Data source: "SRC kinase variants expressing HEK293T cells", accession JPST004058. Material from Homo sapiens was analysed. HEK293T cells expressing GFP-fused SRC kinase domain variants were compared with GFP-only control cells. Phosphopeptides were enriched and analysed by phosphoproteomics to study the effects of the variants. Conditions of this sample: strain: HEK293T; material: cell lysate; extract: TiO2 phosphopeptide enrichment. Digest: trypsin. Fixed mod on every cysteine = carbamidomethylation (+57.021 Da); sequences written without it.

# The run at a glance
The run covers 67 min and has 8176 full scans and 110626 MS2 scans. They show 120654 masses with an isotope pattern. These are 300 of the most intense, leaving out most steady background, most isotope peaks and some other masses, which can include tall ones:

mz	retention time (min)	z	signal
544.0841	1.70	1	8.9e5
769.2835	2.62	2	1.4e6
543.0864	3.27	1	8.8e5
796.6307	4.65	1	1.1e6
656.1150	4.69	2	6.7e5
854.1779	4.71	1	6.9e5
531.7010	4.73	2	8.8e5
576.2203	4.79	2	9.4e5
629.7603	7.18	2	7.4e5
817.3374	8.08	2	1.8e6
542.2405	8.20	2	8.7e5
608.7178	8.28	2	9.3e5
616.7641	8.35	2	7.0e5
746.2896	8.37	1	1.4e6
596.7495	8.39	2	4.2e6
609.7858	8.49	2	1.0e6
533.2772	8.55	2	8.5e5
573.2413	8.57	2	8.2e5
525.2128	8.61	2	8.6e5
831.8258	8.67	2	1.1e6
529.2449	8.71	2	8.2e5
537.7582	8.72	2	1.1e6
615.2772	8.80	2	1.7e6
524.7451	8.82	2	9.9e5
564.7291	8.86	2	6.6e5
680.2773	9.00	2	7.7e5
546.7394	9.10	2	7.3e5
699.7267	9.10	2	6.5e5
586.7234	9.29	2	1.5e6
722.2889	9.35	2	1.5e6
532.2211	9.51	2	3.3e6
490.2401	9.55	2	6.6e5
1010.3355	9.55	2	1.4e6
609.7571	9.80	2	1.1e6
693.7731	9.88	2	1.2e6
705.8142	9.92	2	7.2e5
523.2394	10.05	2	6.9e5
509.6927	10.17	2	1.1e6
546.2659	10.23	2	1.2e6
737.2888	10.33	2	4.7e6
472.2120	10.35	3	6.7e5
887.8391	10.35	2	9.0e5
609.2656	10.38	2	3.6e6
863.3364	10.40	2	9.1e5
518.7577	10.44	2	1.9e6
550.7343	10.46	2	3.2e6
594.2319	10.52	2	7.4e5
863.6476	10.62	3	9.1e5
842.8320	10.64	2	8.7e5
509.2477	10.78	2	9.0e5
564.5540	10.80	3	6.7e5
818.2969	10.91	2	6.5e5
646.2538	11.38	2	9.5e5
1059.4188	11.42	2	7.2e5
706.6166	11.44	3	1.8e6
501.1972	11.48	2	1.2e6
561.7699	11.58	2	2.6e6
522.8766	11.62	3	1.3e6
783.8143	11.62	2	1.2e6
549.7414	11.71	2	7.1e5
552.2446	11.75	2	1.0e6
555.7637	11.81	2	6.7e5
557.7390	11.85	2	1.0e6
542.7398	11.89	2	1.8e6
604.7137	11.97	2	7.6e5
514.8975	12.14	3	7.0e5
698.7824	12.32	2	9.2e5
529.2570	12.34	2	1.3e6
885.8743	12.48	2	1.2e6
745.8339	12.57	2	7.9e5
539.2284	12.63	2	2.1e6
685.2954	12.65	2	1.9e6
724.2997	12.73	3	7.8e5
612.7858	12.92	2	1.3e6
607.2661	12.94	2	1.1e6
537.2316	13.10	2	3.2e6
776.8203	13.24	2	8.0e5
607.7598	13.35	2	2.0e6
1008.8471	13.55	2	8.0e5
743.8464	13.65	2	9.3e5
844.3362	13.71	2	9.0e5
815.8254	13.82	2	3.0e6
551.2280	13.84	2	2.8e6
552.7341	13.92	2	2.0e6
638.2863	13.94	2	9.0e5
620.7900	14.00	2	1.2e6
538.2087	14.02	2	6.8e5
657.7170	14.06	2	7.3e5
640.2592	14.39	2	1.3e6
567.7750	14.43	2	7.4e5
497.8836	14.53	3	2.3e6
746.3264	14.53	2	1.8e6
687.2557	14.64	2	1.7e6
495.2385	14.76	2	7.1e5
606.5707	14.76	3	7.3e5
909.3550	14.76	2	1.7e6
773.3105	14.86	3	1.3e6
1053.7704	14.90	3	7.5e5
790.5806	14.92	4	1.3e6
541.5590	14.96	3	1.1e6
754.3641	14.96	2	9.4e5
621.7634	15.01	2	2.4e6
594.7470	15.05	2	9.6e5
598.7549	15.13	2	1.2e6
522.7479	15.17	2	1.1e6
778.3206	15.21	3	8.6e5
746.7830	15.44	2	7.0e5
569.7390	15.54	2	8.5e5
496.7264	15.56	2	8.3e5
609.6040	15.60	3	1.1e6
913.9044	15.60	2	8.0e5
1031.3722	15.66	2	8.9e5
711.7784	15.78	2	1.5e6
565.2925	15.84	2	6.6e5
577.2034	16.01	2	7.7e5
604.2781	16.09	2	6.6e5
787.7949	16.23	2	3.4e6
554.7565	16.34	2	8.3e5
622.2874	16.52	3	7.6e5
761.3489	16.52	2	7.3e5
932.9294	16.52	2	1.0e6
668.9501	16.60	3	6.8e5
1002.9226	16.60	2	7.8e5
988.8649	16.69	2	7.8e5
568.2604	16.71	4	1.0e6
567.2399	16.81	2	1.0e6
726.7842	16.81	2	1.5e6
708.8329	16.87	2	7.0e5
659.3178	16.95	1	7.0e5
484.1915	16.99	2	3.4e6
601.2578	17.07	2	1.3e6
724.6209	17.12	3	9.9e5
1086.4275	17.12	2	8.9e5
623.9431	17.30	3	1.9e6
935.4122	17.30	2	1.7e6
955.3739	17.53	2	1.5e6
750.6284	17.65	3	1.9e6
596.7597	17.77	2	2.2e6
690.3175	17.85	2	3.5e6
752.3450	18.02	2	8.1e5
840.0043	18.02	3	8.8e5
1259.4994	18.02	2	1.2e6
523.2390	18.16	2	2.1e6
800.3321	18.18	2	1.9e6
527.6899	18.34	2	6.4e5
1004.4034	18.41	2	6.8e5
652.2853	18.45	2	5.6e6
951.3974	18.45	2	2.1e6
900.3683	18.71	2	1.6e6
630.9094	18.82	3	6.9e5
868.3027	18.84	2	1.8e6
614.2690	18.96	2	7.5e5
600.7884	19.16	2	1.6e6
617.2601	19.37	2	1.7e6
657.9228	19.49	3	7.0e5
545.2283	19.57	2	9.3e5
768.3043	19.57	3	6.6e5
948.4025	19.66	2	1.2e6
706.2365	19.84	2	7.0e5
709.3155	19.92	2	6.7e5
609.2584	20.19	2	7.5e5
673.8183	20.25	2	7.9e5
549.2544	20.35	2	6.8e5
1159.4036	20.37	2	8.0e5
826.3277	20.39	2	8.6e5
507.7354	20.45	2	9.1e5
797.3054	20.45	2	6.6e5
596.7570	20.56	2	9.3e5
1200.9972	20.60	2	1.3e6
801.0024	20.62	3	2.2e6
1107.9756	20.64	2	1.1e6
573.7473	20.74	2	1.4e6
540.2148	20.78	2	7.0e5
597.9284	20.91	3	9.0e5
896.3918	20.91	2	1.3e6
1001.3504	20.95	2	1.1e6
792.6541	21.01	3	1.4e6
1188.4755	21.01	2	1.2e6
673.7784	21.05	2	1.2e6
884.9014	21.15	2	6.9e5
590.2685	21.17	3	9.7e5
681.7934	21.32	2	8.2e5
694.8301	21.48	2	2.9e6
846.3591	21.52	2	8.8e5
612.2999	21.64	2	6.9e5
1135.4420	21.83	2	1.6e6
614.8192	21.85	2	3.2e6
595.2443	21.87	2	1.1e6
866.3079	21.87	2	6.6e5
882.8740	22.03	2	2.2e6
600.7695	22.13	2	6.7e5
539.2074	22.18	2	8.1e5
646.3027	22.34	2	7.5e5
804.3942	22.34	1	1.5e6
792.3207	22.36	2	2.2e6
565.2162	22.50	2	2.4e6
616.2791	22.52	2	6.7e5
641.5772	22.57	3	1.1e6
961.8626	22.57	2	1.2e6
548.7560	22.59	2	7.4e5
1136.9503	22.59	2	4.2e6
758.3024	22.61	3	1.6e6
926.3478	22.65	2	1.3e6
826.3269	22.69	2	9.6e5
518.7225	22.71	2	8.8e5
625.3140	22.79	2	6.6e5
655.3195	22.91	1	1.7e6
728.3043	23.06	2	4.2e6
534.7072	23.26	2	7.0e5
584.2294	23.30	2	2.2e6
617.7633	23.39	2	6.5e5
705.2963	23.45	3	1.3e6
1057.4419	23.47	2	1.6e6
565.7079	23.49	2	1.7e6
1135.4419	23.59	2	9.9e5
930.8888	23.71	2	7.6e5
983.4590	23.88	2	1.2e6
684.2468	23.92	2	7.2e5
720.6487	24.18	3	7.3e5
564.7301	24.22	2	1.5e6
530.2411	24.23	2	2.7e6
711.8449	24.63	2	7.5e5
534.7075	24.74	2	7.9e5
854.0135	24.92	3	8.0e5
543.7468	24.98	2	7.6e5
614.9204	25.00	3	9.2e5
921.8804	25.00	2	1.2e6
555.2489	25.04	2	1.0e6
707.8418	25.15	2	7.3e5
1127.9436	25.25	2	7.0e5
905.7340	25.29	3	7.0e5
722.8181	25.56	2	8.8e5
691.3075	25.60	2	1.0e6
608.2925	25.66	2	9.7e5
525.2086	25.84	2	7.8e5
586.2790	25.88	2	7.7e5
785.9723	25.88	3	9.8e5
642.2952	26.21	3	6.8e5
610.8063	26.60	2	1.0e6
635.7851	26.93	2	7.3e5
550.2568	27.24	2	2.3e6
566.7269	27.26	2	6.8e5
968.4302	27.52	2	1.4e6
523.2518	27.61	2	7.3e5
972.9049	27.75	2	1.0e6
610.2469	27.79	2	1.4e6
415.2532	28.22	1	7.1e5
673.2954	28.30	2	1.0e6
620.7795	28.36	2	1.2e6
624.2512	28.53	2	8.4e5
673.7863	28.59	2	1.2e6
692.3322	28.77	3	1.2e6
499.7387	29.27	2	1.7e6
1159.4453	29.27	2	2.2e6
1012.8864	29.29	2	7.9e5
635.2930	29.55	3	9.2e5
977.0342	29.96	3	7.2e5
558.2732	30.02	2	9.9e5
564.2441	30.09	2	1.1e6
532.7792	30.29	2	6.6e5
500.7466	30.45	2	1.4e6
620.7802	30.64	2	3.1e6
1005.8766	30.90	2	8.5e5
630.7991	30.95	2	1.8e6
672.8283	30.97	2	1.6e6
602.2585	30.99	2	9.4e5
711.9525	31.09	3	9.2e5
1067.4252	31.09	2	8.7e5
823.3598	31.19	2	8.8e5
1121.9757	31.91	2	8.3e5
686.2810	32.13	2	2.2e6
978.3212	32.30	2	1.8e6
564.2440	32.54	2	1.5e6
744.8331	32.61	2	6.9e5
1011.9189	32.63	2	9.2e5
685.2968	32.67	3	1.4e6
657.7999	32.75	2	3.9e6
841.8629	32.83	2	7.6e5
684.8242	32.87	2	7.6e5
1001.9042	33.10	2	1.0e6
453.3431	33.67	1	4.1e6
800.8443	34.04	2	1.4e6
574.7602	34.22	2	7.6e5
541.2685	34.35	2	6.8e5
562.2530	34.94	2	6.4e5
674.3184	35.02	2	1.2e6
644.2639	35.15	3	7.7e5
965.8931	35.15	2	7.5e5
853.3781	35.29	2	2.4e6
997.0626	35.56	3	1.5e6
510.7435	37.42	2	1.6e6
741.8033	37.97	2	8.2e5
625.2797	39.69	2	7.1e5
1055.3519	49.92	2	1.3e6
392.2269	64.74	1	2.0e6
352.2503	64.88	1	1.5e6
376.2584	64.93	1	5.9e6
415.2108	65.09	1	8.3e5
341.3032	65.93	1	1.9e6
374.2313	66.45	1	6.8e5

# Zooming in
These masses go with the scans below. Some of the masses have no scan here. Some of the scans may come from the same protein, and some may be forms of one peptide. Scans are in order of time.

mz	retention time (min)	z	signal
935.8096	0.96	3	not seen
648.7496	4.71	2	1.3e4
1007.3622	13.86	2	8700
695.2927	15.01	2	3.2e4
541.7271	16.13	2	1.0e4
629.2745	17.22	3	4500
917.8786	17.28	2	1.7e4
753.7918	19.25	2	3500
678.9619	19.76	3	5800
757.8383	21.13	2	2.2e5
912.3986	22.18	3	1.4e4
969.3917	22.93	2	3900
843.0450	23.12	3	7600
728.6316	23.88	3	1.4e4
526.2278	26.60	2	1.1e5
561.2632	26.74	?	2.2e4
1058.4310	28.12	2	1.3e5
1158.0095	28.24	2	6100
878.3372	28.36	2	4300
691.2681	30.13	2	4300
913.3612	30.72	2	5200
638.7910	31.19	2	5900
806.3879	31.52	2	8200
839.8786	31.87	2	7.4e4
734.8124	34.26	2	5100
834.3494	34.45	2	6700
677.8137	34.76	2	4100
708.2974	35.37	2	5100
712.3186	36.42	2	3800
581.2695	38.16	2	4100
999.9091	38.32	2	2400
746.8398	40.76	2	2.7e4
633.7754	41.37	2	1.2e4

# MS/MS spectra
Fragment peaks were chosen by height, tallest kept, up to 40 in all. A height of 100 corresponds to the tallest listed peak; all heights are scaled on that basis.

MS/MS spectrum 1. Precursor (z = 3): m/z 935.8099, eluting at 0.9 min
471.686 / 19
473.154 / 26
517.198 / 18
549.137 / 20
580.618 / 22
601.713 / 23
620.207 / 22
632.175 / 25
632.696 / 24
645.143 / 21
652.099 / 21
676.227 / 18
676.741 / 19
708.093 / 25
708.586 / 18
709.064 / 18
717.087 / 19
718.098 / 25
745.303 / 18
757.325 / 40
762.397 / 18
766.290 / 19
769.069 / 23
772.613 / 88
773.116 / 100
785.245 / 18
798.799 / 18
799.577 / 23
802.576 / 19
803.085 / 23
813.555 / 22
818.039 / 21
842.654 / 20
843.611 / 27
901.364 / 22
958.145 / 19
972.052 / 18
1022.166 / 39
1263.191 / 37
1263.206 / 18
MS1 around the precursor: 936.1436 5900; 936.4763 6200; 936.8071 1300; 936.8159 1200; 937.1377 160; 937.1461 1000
ID: unassigned

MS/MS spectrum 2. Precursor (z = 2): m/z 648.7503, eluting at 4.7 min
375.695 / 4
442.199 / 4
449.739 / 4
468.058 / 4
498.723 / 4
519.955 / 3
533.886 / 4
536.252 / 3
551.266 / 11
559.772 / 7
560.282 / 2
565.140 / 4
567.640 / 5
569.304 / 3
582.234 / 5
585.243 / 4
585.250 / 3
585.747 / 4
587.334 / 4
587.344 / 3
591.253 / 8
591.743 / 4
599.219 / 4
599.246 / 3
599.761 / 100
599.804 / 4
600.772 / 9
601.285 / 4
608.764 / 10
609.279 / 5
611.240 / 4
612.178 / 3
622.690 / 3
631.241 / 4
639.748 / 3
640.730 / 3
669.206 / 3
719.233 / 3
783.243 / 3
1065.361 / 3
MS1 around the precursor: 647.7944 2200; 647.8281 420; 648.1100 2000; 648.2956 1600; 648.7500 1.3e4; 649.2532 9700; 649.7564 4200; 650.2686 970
ID: no confident match

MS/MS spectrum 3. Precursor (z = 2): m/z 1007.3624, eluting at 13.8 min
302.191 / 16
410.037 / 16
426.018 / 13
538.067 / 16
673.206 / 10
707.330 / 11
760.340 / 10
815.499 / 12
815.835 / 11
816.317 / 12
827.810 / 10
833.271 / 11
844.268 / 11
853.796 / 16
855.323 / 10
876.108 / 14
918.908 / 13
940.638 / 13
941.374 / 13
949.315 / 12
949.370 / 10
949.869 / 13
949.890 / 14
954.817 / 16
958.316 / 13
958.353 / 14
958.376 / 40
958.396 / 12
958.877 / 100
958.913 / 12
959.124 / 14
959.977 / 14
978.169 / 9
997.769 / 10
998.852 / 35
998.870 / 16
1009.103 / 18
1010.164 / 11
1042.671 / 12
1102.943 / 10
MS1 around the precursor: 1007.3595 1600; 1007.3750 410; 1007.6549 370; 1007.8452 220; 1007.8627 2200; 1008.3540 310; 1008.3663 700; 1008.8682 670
ID: S(+79.97)RSTCGDSEVEEES(+79.97)PGK
Est. probability: 0.35
Lower-ranked matches: SRS(+79.97)TCGDSEVEEES(+79.97)PGK (0.05); S(+79.97)RSTCGDS(+79.97)EVEEESPGK (0.05)
The fragments leave the site open.
Fragment annotation (first sequence): prec-H3PO4 2+ (958.376), prec-NH3 2+ (998.852), b7 (844.268), y7 (855.323)

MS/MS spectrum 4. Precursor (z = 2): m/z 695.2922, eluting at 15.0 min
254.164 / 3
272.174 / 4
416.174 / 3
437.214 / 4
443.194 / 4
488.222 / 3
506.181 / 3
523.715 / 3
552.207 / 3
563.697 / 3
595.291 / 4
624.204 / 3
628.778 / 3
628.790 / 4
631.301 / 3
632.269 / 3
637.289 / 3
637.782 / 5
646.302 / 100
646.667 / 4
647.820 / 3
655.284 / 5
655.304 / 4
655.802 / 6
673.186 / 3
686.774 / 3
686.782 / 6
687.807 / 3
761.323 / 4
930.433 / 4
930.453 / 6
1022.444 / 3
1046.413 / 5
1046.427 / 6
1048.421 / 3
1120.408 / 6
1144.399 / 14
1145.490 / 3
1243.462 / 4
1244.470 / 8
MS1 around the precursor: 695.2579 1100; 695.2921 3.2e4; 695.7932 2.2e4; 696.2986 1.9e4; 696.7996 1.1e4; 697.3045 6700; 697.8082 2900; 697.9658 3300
ID: RLSDCES(+79.97)TDVK
Est. probability: 0.55
Lower-ranked matches: RLSDCEST(+79.97)DVK (0.35)
The fragments leave the site open.
Fragment annotation (first sequence): prec-H3PO4 2+ (646.302), b9 (1144.399), y9 (1120.408), b9-H3PO4 (1046.427), b6 (761.323), b10 (1243.462), b8-H2O 2+ (506.181), b9-H3PO4 2+ (523.715), b10-H3PO4 (1145.490), b9-H2O 2+ (563.697), prec-NH3 2+ (686.774)

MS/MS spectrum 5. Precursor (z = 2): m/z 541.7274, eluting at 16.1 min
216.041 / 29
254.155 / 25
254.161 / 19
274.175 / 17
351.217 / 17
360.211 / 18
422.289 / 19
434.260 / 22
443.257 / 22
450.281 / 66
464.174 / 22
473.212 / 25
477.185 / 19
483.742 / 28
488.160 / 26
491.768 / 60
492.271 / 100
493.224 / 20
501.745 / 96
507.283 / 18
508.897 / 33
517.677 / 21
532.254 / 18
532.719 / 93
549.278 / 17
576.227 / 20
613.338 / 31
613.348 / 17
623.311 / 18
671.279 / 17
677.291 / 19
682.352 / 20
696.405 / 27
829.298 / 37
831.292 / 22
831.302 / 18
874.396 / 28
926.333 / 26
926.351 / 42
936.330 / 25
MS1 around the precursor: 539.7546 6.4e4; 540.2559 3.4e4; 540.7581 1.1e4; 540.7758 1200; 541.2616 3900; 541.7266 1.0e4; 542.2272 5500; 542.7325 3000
ID: RPPVY(+79.97)Y(+79.97)K
Est. probability: 0.99
Lower-ranked matches: none close
Fragment annotation: prec-H2O 2+ (532.719), b4 (450.281), y6 (926.351), y5 (829.298), Imm-Y(ph) (216.041), b6 (936.330), a4 (422.289), b2 (254.161), b3 (351.217)

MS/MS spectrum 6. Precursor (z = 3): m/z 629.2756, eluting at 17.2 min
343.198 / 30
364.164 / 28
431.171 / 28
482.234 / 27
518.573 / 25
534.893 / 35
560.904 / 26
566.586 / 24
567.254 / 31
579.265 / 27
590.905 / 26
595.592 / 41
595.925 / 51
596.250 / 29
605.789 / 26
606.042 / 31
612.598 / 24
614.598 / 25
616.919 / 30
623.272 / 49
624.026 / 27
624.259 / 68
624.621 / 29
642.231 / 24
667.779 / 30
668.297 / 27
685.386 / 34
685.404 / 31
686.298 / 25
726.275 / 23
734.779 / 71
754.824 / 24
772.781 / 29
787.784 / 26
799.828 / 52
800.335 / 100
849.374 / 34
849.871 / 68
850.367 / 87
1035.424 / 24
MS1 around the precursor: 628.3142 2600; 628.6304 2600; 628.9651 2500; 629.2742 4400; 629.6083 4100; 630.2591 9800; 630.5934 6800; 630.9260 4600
ID: TSVLQRPY(+79.97)HCEACGK
Est. probability: 0.90
Lower-ranked matches: none close
Fragment annotation: y12 2+ isotope (800.335), y13 2+ 2nd isotope (850.367), y11-NH3 2+ (734.779), y13 2+ isotope (849.871), y12 2+ (799.828), y14 3+ isotope (595.925), prec-H2O 3+ (623.272), y14 3+ (595.592), y13 2+ (849.374), b6 (685.404), b6 2+ (343.198), y3 (364.164), y7 2+ (431.171)

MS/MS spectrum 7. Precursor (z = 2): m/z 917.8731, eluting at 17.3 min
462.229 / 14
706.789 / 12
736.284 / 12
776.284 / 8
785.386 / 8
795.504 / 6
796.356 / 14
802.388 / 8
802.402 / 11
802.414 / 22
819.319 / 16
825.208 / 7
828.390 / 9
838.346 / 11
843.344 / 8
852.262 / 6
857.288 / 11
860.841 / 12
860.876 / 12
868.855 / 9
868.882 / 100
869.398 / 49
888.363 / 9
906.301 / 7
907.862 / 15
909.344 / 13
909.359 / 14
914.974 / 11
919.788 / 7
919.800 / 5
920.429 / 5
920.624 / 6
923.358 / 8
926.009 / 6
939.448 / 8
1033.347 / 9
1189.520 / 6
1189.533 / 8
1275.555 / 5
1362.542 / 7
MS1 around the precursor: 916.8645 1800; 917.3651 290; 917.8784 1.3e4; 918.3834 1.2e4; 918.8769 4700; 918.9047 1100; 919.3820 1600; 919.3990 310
ID: TVYS(+79.97)DEEEPKDESAR
Est. probability: 0.40
Lower-ranked matches: TVY(+79.97)SDEEEPKDESAR (0.05); T(+79.97)VYSDEEEPKDESAR (0.05)
The fragments leave the site open.
Fragment annotation (first sequence): prec-H3PO4 2+ (868.882), y4 (462.229), prec-NH3 2+ (909.359), y12 2+ (736.284), y7 (802.402), b8 (1033.347), y10 (1189.533), y7-NH3 (785.386), b11-H3PO4 (1275.555)

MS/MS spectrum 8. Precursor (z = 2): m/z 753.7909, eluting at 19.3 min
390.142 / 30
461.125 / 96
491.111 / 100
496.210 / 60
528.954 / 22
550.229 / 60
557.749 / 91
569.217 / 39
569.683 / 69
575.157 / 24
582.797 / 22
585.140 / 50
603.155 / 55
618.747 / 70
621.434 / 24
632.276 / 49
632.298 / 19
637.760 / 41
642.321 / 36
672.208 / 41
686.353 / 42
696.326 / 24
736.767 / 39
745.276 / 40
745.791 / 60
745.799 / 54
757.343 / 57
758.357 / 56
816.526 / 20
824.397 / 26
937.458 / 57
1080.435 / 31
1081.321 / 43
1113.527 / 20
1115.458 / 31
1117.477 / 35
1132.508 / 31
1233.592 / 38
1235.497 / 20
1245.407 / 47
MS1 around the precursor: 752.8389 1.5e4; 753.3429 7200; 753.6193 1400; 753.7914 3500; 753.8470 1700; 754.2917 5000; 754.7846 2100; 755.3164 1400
ID: Y(+79.97)MNNFDSEAHAK
Est. probability: 0.99
Lower-ranked matches: none close
Fragment annotation: a3 (461.125), y10-H2O 2+ (557.749), y7 (757.343), b4 (603.155), y11 2+ (632.276), b8 (1081.321), prec-NH3 2+ (745.276), y6 (642.321), y10 (1132.508), y10-NH3 (1115.458)

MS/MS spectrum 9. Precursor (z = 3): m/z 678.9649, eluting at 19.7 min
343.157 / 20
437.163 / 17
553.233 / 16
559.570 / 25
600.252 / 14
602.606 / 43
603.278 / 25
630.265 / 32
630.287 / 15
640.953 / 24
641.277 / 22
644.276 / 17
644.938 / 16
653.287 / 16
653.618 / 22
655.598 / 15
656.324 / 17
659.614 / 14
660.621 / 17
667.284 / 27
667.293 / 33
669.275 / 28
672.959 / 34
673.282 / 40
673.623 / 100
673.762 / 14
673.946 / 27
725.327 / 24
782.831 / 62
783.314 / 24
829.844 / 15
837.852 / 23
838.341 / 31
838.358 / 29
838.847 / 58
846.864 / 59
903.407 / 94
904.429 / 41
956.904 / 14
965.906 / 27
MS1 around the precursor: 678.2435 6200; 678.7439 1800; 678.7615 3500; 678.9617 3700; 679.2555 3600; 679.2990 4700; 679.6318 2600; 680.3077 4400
ID: NDIQDLHEY(+79.97)HSGYVHK
Est. probability: 0.80
Lower-ranked matches: NDIQDLHEYHSGY(+79.97)VHK (0.10)
The fragments leave the site open.
Fragment annotation (first sequence): y14 2+ (903.407), y12 2+ (782.831), y13 2+ (846.864), y13-NH3 2+ isotope (838.847), y14 3+ (602.606), prec-NH3 3+ (673.282), prec-H2O 3+ (672.959), y13-NH3 2+ (838.341), y13-H2O 2+ isotope (838.358), y15 3+ (640.953), y11 2+ (725.327), y13-H2O 2+ (837.852), b3 (343.157), y9 2+ (600.252)

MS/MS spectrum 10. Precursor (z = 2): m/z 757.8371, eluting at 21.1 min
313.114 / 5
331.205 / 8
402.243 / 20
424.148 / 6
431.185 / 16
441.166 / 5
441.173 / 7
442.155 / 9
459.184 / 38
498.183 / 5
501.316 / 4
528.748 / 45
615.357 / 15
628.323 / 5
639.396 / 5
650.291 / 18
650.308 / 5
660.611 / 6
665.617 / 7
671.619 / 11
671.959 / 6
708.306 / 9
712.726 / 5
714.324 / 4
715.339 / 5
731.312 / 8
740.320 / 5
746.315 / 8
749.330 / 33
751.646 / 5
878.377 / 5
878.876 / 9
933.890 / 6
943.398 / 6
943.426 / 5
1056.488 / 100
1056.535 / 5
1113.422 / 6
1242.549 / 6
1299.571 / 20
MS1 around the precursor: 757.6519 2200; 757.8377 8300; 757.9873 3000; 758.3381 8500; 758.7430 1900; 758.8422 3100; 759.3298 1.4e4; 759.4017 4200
ID: SQGGEPTY(+79.97)NVAVGR
Est. probability: 0.95
Lower-ranked matches: none close
Fragment annotation: y9 (1056.488), y9 2+ (528.748), b5 (459.184), prec-NH3 2+ (749.330), y4 (402.243), y12 (1299.571), y12 2+ (650.291), y6 (615.357), b5-NH3 (442.155), y3 (331.205), b5-H2O (441.173), b10 (1113.422), y11 (1242.549), b4-NH3 (313.114), y13 2+ (714.324), y5 (501.316)

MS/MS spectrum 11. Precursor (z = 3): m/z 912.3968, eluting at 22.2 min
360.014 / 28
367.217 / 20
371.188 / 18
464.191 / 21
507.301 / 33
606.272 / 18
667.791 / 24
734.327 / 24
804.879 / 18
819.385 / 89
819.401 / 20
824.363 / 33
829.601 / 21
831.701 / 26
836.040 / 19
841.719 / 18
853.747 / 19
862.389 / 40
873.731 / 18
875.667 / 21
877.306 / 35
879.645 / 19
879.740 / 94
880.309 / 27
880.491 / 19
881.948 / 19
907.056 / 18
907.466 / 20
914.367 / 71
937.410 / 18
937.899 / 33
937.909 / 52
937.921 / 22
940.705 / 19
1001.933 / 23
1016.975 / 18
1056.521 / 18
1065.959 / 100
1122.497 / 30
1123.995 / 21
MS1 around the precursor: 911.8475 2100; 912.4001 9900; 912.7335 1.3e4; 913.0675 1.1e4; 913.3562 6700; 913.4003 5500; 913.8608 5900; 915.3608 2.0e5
ID: GGS(+79.97)PIIQEPEEPSEHREESS(+79.97)PRK
Est. probability: 0.60
Lower-ranked matches: GGS(+79.97)PIIQEPEEPSEHREES(+79.97)SPRK (0.15); GGS(+79.97)PIIQEPEEPS(+79.97)EHREESSPRK (0.10)
The fragments leave the site open.
Fragment annotation (first sequence): y17 2+ (1065.959), prec-H3PO4 3+ (879.740), b6-H3PO4 (507.301), y13 2+ (824.363), y18 2+ (1122.497), y10 2+ (667.791), y16 2+ (1001.933), y15 2+ (937.410), y17-H3PO4 2+ (1016.975)

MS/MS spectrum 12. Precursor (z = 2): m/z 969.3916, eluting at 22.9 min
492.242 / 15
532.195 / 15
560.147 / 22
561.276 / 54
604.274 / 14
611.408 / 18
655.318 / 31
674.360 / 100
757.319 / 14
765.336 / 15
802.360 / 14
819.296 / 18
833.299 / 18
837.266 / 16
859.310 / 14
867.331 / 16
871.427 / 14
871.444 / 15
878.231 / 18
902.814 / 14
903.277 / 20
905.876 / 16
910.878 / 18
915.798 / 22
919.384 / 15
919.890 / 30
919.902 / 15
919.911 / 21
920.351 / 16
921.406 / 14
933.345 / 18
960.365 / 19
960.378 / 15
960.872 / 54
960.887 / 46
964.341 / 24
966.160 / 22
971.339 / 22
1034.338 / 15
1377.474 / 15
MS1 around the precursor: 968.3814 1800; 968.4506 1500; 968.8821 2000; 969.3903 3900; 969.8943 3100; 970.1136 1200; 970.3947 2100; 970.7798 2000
ID: SDYNCTGGT(+79.97)EVLANSNR
Est. probability: 0.20
Lower-ranked matches: SDY(+79.97)NCTGGTEVLANSNR (0.15); SDYNCT(+79.97)GGTEVLANSNR (0.15); S(+79.97)DYNCTGGTEVLANSNR (0.05)
The fragments leave the site open.
Fragment annotation (first sequence): y6 (674.360), y5 (561.276), prec-NH3 2+ (960.872), prec-H2O 2+ (960.378)

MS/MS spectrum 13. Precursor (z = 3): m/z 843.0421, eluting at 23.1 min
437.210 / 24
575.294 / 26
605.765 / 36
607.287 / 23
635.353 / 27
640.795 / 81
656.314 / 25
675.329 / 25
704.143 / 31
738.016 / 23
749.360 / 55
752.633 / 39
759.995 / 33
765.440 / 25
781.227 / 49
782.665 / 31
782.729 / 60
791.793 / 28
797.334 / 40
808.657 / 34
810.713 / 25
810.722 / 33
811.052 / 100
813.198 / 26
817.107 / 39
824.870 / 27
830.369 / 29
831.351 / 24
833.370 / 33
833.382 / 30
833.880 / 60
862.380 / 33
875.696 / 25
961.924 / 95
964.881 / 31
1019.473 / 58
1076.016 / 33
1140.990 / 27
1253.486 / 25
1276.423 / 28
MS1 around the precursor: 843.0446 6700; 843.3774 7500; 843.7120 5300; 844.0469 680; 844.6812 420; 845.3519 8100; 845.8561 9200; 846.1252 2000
ID: GGS(+79.97)PIIQEPEEPSEHREESSPR
Est. probability: 0.60
Lower-ranked matches: none close
Fragment annotation: y16 2+ (961.924), y14 2+ isotope (833.880), y19 3+ (749.360), b8 (862.380), y14 2+ (833.382), b7-H3PO4 (635.353), y14-NH3 2+ (824.870), y10 2+ (607.287)

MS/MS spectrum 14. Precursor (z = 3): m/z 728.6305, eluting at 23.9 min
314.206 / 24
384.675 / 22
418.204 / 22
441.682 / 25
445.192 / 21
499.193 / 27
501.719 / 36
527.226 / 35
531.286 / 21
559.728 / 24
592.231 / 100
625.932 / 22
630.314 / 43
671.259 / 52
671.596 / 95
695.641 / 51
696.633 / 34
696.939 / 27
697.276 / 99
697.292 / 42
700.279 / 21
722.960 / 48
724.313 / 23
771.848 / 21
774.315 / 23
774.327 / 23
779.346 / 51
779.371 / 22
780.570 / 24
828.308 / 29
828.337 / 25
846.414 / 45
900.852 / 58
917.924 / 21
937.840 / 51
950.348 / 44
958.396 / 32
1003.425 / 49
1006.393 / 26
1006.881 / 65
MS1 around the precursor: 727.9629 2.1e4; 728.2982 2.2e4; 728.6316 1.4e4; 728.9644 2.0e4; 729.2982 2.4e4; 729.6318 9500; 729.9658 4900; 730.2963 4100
ID: unidentified

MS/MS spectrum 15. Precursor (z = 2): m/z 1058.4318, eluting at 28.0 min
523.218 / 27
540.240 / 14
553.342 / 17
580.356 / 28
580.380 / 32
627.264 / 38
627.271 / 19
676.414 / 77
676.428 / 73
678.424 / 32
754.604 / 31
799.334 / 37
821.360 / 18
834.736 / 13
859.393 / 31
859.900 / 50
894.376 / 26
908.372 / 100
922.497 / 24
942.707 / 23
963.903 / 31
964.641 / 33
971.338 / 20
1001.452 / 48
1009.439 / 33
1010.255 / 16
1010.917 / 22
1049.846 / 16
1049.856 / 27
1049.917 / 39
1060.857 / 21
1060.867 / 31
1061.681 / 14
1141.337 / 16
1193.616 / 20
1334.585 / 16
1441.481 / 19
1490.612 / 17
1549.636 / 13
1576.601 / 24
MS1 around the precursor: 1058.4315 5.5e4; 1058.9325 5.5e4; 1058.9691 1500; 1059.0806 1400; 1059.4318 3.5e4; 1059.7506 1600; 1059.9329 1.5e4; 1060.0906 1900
ID: GDQPAASGDS(+79.97)DDDEPPPLPR
Est. probability: 0.90
Lower-ranked matches: none close
Fragment annotation: y17 2+ (908.372), y6 (676.414), y17-H3PO4 2+ isotope (859.900), prec-NH3 2+ (1049.917), prec-H3PO4 2+ (1009.439), y17-H3PO4 2+ (859.393), b6-NH3 (523.218), y14 (1576.601), b7 (627.271), y12-H3PO4 (1334.585), b6 (540.240)

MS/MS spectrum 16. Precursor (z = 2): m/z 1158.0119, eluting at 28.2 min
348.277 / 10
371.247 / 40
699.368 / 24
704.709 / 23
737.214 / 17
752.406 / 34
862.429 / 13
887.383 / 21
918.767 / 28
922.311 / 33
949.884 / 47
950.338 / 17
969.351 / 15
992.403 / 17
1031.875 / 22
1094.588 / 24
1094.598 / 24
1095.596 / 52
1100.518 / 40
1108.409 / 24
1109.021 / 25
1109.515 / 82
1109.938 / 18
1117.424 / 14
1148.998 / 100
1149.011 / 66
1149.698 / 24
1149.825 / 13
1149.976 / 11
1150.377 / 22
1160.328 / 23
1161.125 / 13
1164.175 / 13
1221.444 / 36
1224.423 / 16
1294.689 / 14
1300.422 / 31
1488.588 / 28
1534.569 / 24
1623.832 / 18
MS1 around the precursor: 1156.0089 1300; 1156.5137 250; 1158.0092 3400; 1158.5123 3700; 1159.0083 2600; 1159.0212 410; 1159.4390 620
ID: EMAHGS(+79.97)QEAEAPGAVAGAAEVPR
Est. probability: 0.60
Lower-ranked matches: none close
Fragment annotation: prec-H2O 2+ (1148.998), y3 (371.247), b11 (1221.444), y8-H2O (752.406), prec-H3PO4 2+ (1109.021), y7 (699.368), y12 (1094.598), b10 (1150.377), y14 (1294.689)

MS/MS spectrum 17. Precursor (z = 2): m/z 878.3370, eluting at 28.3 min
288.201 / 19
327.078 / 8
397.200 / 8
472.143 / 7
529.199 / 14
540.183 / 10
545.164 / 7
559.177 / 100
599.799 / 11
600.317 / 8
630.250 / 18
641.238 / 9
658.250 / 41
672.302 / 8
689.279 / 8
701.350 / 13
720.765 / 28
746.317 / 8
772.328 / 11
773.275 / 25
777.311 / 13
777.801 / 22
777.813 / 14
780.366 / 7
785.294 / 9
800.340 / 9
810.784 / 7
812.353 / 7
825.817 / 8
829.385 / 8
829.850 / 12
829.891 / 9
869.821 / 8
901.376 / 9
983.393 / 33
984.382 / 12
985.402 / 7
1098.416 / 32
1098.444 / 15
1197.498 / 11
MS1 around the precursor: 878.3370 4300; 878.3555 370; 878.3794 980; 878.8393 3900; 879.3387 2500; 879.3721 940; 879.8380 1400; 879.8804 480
ID: DSLY(+79.97)VDGDCTM(+15.99)DIR
Est. probability: 0.90
Lower-ranked matches: none close
Fragment annotation: b4 (559.177), b5 (658.250), y8 (983.393), y9 (1098.416), y11 2+ (720.765), b6 (773.275), y2 (288.201), a5 (630.250), y12 2+ isotope (777.813), y12 2+ (777.311), y10 (1197.498), prec-NH3 2+ (869.821)

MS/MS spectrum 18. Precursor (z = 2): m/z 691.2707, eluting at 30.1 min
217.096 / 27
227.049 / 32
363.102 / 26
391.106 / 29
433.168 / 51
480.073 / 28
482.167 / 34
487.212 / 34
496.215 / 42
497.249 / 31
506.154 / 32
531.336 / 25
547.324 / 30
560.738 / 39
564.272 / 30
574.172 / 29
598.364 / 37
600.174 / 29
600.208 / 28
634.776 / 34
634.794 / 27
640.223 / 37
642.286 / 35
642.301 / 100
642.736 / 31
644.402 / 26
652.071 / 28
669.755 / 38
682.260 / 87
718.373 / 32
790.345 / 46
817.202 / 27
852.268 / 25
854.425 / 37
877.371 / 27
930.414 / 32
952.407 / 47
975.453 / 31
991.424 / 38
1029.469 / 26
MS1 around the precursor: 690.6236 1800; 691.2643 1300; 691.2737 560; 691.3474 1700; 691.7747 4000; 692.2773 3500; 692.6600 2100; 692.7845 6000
ID: Y(+79.97)FNSY(+79.97)TLTGR
Est. probability: 0.85
Lower-ranked matches: none close
Fragment annotation: prec-H2O 2+ (682.260), y6 (790.345), y8 2+ (496.215), y9-H2O 2+ (560.738), y8 (991.424), prec-H3PO4 2+ (642.286), y8-H2O 2+ (487.212), y5 (547.324), b4-H2O (574.172), b2 (391.106), y7 (877.371), b5-H2O (817.202)

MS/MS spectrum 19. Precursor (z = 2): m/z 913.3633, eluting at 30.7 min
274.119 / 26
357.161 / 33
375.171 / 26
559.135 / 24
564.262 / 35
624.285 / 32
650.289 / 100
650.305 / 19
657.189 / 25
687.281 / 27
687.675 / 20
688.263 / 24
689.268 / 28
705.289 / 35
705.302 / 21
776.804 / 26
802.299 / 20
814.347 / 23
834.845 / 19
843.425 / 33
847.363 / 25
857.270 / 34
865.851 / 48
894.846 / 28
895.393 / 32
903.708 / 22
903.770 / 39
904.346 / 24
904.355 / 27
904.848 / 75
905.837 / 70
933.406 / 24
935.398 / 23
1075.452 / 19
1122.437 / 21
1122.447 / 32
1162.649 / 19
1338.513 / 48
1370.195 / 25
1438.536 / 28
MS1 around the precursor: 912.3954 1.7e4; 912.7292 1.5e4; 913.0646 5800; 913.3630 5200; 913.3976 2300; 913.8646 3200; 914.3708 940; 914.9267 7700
ID: CLTNDTDLY(+79.97)SDCLR
Est. probability: 0.30
Lower-ranked matches: CLTNDTDLYS(+79.97)DCLR (0.10)
The fragments leave the site open.
Fragment annotation (first sequence): y5 (650.289), prec-NH3 2+ (904.848), b6 (705.289), b3-H2O (357.161), prec-H2O 2+ (904.355), b6-H2O (687.281), b2 (274.119), b3 (375.171), y12 2+ (776.804), b8 (933.406), b6-NH3 (688.263), b7-H2O (802.299)

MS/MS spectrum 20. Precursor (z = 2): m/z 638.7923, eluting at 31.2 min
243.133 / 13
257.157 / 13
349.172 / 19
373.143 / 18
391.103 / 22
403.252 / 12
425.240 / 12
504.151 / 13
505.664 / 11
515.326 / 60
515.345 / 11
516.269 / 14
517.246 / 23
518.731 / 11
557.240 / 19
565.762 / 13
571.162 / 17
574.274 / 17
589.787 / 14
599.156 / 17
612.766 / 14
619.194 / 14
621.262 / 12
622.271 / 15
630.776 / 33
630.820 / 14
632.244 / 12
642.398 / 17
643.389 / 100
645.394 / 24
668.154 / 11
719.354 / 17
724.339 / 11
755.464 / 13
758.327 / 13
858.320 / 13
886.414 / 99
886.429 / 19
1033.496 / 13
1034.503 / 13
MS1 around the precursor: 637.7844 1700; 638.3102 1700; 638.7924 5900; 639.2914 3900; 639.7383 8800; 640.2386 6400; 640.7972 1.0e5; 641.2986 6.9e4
ID: ENFY(+79.97)QLQVR
Est. probability: 0.99
Lower-ranked matches: none close
Fragment annotation: y5 (643.389), y6 (886.414), y4 (515.326), y7 2+ (517.246), internal-FY(+79.97) (391.103), b3-H2O (373.143), y8 2+ (574.274), y2-NH3 (257.157), b6-NH3 (858.320), y8-NH3 2+ (565.762), y7 (1033.496), y7 isotope (1034.503), internal-FY(+79.97)QL (632.244)

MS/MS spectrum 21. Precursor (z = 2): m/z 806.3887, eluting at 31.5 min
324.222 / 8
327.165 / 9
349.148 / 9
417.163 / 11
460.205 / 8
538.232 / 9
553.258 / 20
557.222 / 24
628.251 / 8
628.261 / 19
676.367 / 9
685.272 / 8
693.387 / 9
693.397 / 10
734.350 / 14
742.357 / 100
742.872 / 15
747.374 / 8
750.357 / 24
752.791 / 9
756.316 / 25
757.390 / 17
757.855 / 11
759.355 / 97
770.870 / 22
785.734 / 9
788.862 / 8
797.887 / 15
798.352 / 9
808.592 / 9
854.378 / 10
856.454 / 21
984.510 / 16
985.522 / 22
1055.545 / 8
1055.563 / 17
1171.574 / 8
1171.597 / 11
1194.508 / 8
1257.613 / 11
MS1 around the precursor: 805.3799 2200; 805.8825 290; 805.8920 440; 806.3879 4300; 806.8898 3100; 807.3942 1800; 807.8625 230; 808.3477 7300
ID: AGPESDAQYQFTGIK
Est. probability: 0.99
Lower-ranked matches: none close
Fragment annotation: y13 2+ (742.357), b8 (756.316), b6 (557.222), y14 2+ (770.870), y7 (856.454), b7 (628.261), y8 (984.510), y11 (1257.613), y6 (693.397), y6-NH3 (676.367), b11 (1194.508), y9 (1055.545)

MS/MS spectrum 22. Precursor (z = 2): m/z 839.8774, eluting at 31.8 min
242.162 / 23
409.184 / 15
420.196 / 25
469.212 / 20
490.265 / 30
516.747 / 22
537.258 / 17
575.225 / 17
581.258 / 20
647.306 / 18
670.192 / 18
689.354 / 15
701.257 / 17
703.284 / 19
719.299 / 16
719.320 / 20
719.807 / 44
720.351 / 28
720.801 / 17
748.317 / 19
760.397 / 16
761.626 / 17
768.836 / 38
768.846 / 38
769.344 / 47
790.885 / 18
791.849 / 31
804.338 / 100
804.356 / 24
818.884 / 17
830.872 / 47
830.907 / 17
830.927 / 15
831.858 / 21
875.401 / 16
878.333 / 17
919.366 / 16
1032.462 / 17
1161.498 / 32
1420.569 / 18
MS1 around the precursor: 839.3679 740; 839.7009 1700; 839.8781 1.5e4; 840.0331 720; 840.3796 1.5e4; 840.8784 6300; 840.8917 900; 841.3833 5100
ID: AAVFEEIDTY(+79.97)ERR
Est. probability: 0.99
Lower-ranked matches: none close
Fragment annotation: y5 (804.338), y11 2+ isotope (769.344), prec-H2O 2+ (830.872), y11 2+ (768.836), y8 (1161.498), y12 2+ (804.356), y8 2+ (581.258), y4 (703.284), b6 (647.306), prec-H3PO4 2+ (790.885), y10-NH3 (1420.569), y7 (1032.462), y10 2+ (719.299), b8 (875.401), b7 (760.397), y6 (919.366)

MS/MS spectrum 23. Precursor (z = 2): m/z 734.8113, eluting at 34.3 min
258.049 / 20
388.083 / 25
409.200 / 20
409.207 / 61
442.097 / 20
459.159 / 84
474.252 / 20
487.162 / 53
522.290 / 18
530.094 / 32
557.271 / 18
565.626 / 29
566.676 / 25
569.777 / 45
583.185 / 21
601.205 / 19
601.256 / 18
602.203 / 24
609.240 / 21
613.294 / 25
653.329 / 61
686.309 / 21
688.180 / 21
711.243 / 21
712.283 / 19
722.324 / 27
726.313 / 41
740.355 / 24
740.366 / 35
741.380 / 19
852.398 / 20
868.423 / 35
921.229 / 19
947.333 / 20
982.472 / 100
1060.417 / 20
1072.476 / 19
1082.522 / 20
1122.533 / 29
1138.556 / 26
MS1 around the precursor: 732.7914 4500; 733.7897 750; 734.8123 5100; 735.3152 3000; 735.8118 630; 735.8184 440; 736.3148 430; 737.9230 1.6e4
ID: Y(+79.97)SGVNQSMLFDK
Est. probability: 0.99
Lower-ranked matches: none close
Fragment annotation: y8 (982.472), y5 (653.329), y3 (409.207), b4 (487.162), y10 2+ (569.777), prec-NH3 2+ (726.313), y7 (868.423), y6 (740.366), y10 (1138.556), y11 2+ (613.294), b3 (388.083), b5-H2O (583.185), b6-H2O (711.243), b8 (947.333), b9 (1060.417), b5 (601.205), y4 (522.290)

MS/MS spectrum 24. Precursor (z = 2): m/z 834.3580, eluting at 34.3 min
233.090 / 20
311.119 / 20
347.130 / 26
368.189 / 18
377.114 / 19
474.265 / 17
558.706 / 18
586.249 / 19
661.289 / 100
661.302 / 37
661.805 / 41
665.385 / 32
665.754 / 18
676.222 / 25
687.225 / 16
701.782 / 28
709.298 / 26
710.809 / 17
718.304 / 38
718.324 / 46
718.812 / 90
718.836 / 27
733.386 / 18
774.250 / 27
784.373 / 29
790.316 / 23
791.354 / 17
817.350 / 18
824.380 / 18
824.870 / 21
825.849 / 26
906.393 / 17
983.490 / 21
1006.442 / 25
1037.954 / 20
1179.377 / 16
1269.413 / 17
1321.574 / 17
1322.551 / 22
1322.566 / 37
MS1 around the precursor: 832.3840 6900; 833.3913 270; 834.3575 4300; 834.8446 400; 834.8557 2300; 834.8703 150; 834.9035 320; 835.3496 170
ID: TMNPY(+79.97)SNDILEYK
Est. probability: 0.90
Lower-ranked matches: none close
Fragment annotation: y10 2+ (661.289), y11 2+ (718.304), y5 (665.385), b6 (774.250), y11-H2O 2+ (709.298), prec-NH3 2+ (825.849), y10 (1321.574), b5 (687.225)

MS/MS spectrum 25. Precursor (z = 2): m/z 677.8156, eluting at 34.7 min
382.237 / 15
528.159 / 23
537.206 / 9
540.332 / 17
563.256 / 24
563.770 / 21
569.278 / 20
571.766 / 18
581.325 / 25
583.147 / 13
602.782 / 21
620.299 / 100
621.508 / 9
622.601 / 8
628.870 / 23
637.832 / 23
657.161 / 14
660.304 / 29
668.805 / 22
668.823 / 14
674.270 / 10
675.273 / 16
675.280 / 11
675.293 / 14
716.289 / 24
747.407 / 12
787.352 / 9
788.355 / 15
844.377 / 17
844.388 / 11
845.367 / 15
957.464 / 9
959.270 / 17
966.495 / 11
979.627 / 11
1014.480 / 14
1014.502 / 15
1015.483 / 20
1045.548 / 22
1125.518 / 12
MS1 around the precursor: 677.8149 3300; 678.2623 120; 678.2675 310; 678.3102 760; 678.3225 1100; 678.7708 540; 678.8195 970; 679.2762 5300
ID: DPQGLGLHFY(+79.97)K
Est. probability: 0.99
Lower-ranked matches: none close
Fragment annotation: y10 2+ (620.299), y9-NH3 2+ (563.256), prec-H2O 2+ (668.805), y9 2+ (571.766), y6 (844.377), y8 (1014.480), y9-NH3 (1125.518), y4 (674.270), y5 (787.352), y7 (957.464), y3 (537.206)

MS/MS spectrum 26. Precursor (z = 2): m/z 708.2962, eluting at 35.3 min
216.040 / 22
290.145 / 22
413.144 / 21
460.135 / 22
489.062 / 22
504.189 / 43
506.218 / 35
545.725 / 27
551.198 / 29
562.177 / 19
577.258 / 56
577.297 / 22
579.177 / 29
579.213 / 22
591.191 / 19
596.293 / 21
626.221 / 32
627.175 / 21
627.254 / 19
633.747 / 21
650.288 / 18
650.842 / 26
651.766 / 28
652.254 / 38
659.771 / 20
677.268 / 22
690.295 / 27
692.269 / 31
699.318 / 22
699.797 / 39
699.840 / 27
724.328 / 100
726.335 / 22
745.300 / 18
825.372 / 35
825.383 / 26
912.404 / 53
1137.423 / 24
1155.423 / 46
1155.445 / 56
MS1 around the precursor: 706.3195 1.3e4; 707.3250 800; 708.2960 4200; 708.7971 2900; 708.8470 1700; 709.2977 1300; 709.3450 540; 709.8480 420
ID: LFY(+79.97)STFATDDR
Est. probability: 0.99
Lower-ranked matches: none close
Fragment annotation: y6 (724.328), y5 (577.258), y9 (1155.445), y8 (912.404), b3 (504.189), y7 (825.372), y4 (506.218), b5 (692.269), y9-H2O (1137.423), y2 (290.145)

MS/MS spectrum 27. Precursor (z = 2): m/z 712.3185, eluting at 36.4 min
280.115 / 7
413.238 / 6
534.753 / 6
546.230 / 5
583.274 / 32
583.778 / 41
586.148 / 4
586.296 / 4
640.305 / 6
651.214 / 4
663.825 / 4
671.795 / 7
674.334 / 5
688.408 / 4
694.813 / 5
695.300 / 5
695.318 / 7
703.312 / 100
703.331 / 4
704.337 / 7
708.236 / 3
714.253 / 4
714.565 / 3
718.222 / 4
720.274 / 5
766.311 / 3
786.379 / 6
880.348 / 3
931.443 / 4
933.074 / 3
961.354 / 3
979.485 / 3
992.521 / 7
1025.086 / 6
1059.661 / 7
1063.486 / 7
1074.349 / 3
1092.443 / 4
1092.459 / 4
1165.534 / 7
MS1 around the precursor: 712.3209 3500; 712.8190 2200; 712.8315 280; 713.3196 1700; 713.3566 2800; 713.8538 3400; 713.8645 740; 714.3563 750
ID: EEPHY(+79.97)IEIWK
Est. probability: 0.99
Lower-ranked matches: none close
Fragment annotation: prec-H2O 2+ (703.312), y8 2+ isotope (583.778), y8 2+ (583.274), y7 2+ (534.753), b8 2+ (546.230), y5 (688.408), b5-H2O (718.222), y6 (931.443)

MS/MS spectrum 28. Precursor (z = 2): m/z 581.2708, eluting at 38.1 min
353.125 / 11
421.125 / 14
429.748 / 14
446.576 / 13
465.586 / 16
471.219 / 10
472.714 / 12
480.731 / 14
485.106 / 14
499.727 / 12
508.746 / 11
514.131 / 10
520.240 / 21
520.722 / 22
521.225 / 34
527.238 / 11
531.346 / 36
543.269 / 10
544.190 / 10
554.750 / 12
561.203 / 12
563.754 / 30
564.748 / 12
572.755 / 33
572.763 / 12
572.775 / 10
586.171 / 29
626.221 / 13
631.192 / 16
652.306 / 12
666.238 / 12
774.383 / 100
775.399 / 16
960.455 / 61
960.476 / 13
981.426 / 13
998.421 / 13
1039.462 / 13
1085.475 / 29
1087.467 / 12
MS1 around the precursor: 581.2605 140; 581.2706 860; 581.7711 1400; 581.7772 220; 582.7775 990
ID: SNWY(+79.97)LGTIK
Est. probability: 0.90
Lower-ranked matches: none close
Fragment annotation: y6 (774.383), y7 (960.455), y5 (531.346), prec-NH3 2+ (572.755), b4 (631.192), y7 2+ (480.731), b8-NH3 (998.421)

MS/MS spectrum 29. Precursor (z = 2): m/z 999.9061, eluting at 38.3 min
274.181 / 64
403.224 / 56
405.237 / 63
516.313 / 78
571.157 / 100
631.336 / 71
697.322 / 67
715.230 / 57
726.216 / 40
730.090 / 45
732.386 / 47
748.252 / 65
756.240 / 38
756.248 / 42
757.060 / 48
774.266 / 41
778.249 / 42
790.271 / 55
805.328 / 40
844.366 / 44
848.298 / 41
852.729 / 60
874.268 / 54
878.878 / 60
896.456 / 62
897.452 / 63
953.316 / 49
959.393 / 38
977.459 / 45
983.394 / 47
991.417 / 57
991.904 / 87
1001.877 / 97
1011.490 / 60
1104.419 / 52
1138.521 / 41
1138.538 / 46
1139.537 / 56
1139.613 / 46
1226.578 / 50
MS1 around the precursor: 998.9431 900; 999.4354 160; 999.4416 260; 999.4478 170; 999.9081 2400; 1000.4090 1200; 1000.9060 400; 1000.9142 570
ID: ENYTWS(+79.97)QDYTDLEVR
Est. probability: 0.50
Lower-ranked matches: ENYT(+79.97)WSQDYTDLEVR (0.25); ENY(+79.97)TWSQDYTDLEVR (0.15)
The fragments leave the site open.
Fragment annotation (first sequence): y4 (516.313), y5 (631.336), y11-H3PO4 2+ (697.322), y3 (403.224), y9 isotope (1139.537), y6 (732.386), y9 (1138.538)

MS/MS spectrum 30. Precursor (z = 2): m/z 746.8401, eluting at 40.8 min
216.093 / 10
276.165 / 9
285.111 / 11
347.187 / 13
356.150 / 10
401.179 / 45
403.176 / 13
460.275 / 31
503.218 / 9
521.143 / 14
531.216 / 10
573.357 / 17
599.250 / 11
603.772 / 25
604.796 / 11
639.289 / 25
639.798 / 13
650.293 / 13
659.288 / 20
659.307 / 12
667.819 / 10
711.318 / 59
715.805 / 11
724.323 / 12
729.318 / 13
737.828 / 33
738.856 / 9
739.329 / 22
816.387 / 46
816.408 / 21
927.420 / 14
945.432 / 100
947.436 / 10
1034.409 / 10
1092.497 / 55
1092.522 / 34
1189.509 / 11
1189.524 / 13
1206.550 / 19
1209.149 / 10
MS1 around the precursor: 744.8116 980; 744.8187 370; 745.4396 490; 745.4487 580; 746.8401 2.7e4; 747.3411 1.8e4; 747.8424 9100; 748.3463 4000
ID: ASGANFEY(+79.97)IIAEK
Est. probability: 0.99
Lower-ranked matches: none close
Fragment annotation: y7 (945.432), y12 2+ (711.318), y8 (1092.497), y6 (816.387), b5 (401.179), prec-H2O 2+ (737.828), y4 (460.275), y9 2+ (603.772), y10 2+ (639.289), b7-H2O (659.288), y9 (1206.550), y5 (573.357), y7-H2O (927.420), y9-NH3 (1189.524), y3 (347.187), b6-NH3 (531.216)

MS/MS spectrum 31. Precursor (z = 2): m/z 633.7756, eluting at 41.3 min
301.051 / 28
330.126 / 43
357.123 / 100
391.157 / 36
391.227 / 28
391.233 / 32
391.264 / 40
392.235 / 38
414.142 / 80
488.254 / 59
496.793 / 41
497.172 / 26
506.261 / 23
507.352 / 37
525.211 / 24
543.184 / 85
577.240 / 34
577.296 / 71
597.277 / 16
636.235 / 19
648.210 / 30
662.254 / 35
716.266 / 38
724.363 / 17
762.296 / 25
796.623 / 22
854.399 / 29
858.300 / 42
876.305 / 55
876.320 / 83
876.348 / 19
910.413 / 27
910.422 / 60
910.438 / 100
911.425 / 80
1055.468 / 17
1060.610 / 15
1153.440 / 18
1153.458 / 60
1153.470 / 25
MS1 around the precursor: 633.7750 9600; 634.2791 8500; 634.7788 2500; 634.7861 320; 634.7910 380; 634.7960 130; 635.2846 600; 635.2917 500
ID: LY(+79.97)GEFADPFK
Est. probability: 0.99
Lower-ranked matches: none close
Fragment annotation: b2 (357.123), y8 (910.438), b4 (543.184), b7 (876.320), b3 (414.142), y5 (577.296), y9 (1153.458), y4-H2O (488.254), b7-H2O (858.300), y9 2+ (577.240), y3 (391.233), y4 (506.261), y6 (724.363)

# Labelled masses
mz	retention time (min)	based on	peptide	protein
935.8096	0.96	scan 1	not assigned	-
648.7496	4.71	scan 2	not assigned	-
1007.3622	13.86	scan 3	S(+79.97)RSTCGDSEVEEES(+79.97)PGK (only a guess)	BRD1, if the peptide is right
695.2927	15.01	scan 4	RLSDCES(+79.97)TDVK (site uncertain)	SETX
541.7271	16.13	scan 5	RPPVY(+79.97)Y(+79.97)K	BRD1
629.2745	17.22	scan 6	TSVLQRPY(+79.97)HCEACGK	DHX34
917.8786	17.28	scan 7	TVYS(+79.97)DEEEPKDESAR (only a guess)	PGRMC1, if the peptide is right
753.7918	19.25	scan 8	Y(+79.97)MNNFDSEAHAK	INTS10
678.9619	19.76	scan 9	NDIQDLHEY(+79.97)HSGYVHK (site uncertain)	SETX
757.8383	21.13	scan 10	SQGGEPTY(+79.97)NVAVGR	PFN2
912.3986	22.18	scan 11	GGS(+79.97)PIIQEPEEPSEHREESS(+79.97)PRK (site uncertain)	ANK2
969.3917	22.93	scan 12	SDYNCTGGT(+79.97)EVLANSNR (only a guess)	SETX, if the peptide is right
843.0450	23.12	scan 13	GGS(+79.97)PIIQEPEEPSEHREESSPR (uncertain)	ANK2, if the peptide is right
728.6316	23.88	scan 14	not assigned	-
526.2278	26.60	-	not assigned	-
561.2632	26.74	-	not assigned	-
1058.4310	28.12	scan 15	GDQPAASGDS(+79.97)DDDEPPPLPR	PGRMC1
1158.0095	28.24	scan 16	EMAHGS(+79.97)QEAEAPGAVAGAAEVPR (uncertain)	NUDCD3, if the peptide is right
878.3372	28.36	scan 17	DSLY(+79.97)VDGDCTM(+15.99)DIR	PFN2
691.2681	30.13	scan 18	Y(+79.97)FNSY(+79.97)TLTGR	ATP5MK
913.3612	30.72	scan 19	CLTNDTDLY(+79.97)SDCLR (only a guess)	DHX34, if the peptide is right
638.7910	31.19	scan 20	ENFY(+79.97)QLQVR	SETX
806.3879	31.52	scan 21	AGPESDAQYQFTGIK	ATP5MK
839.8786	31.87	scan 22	AAVFEEIDTY(+79.97)ERR	EDC3
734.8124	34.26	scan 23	Y(+79.97)SGVNQSMLFDK	ATAD2
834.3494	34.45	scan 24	TMNPY(+79.97)SNDILEYK	CEP41
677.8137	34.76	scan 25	DPQGLGLHFY(+79.97)K	NUP155
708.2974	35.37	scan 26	LFY(+79.97)STFATDDR	ECHS1
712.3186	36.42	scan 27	EEPHY(+79.97)IEIWK	SECISBP2
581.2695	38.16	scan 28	SNWY(+79.97)LGTIK	ATAD2
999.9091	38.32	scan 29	ENYTWS(+79.97)QDYTDLEVR (site uncertain)	NUDCD3
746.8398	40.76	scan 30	ASGANFEY(+79.97)IIAEK	ECHS1
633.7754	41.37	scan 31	LY(+79.97)GEFADPFK	NUP155

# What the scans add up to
- Scans 4, 9 and 20: 3 peptides of Probable helicase senataxin (SETX, Q7Z333). These scans cover residues 1364-1374, 1770-1778 and 1828-1843 of its 2677 residues. Scan 12 may belong here too.
- Scans 10 and 17: 2 peptides of Profilin-2 (PFN2, P35080). These scans cover residues 76-89 and 92-105 of its 140 residues.
- Scans 18 and 21: 2 peptides of ATP synthase F(0) complex subunit k, mitochondrial (ATP5MK, Q96IX5). These scans cover residues 2-16 and 18-27 of its 58 residues.
- Scans 23 and 28: 2 peptides of ATPase family AAA domain-containing protein 2 (ATAD2, Q6PL18). These scans cover residues 164-175 and 1170-1178 of its 1390 residues.
- Scans 25 and 31: 2 peptides of Nuclear pore complex protein Nup155 (NUP155, O75694). These scans cover residues 941-951 and 1188-1197 of its 1391 residues.
- Scans 26 and 30: 2 peptides of Enoyl-CoA hydratase, mitochondrial (ECHS1, P30084). These scans cover residues 28-40 and 262-272 of its 290 residues.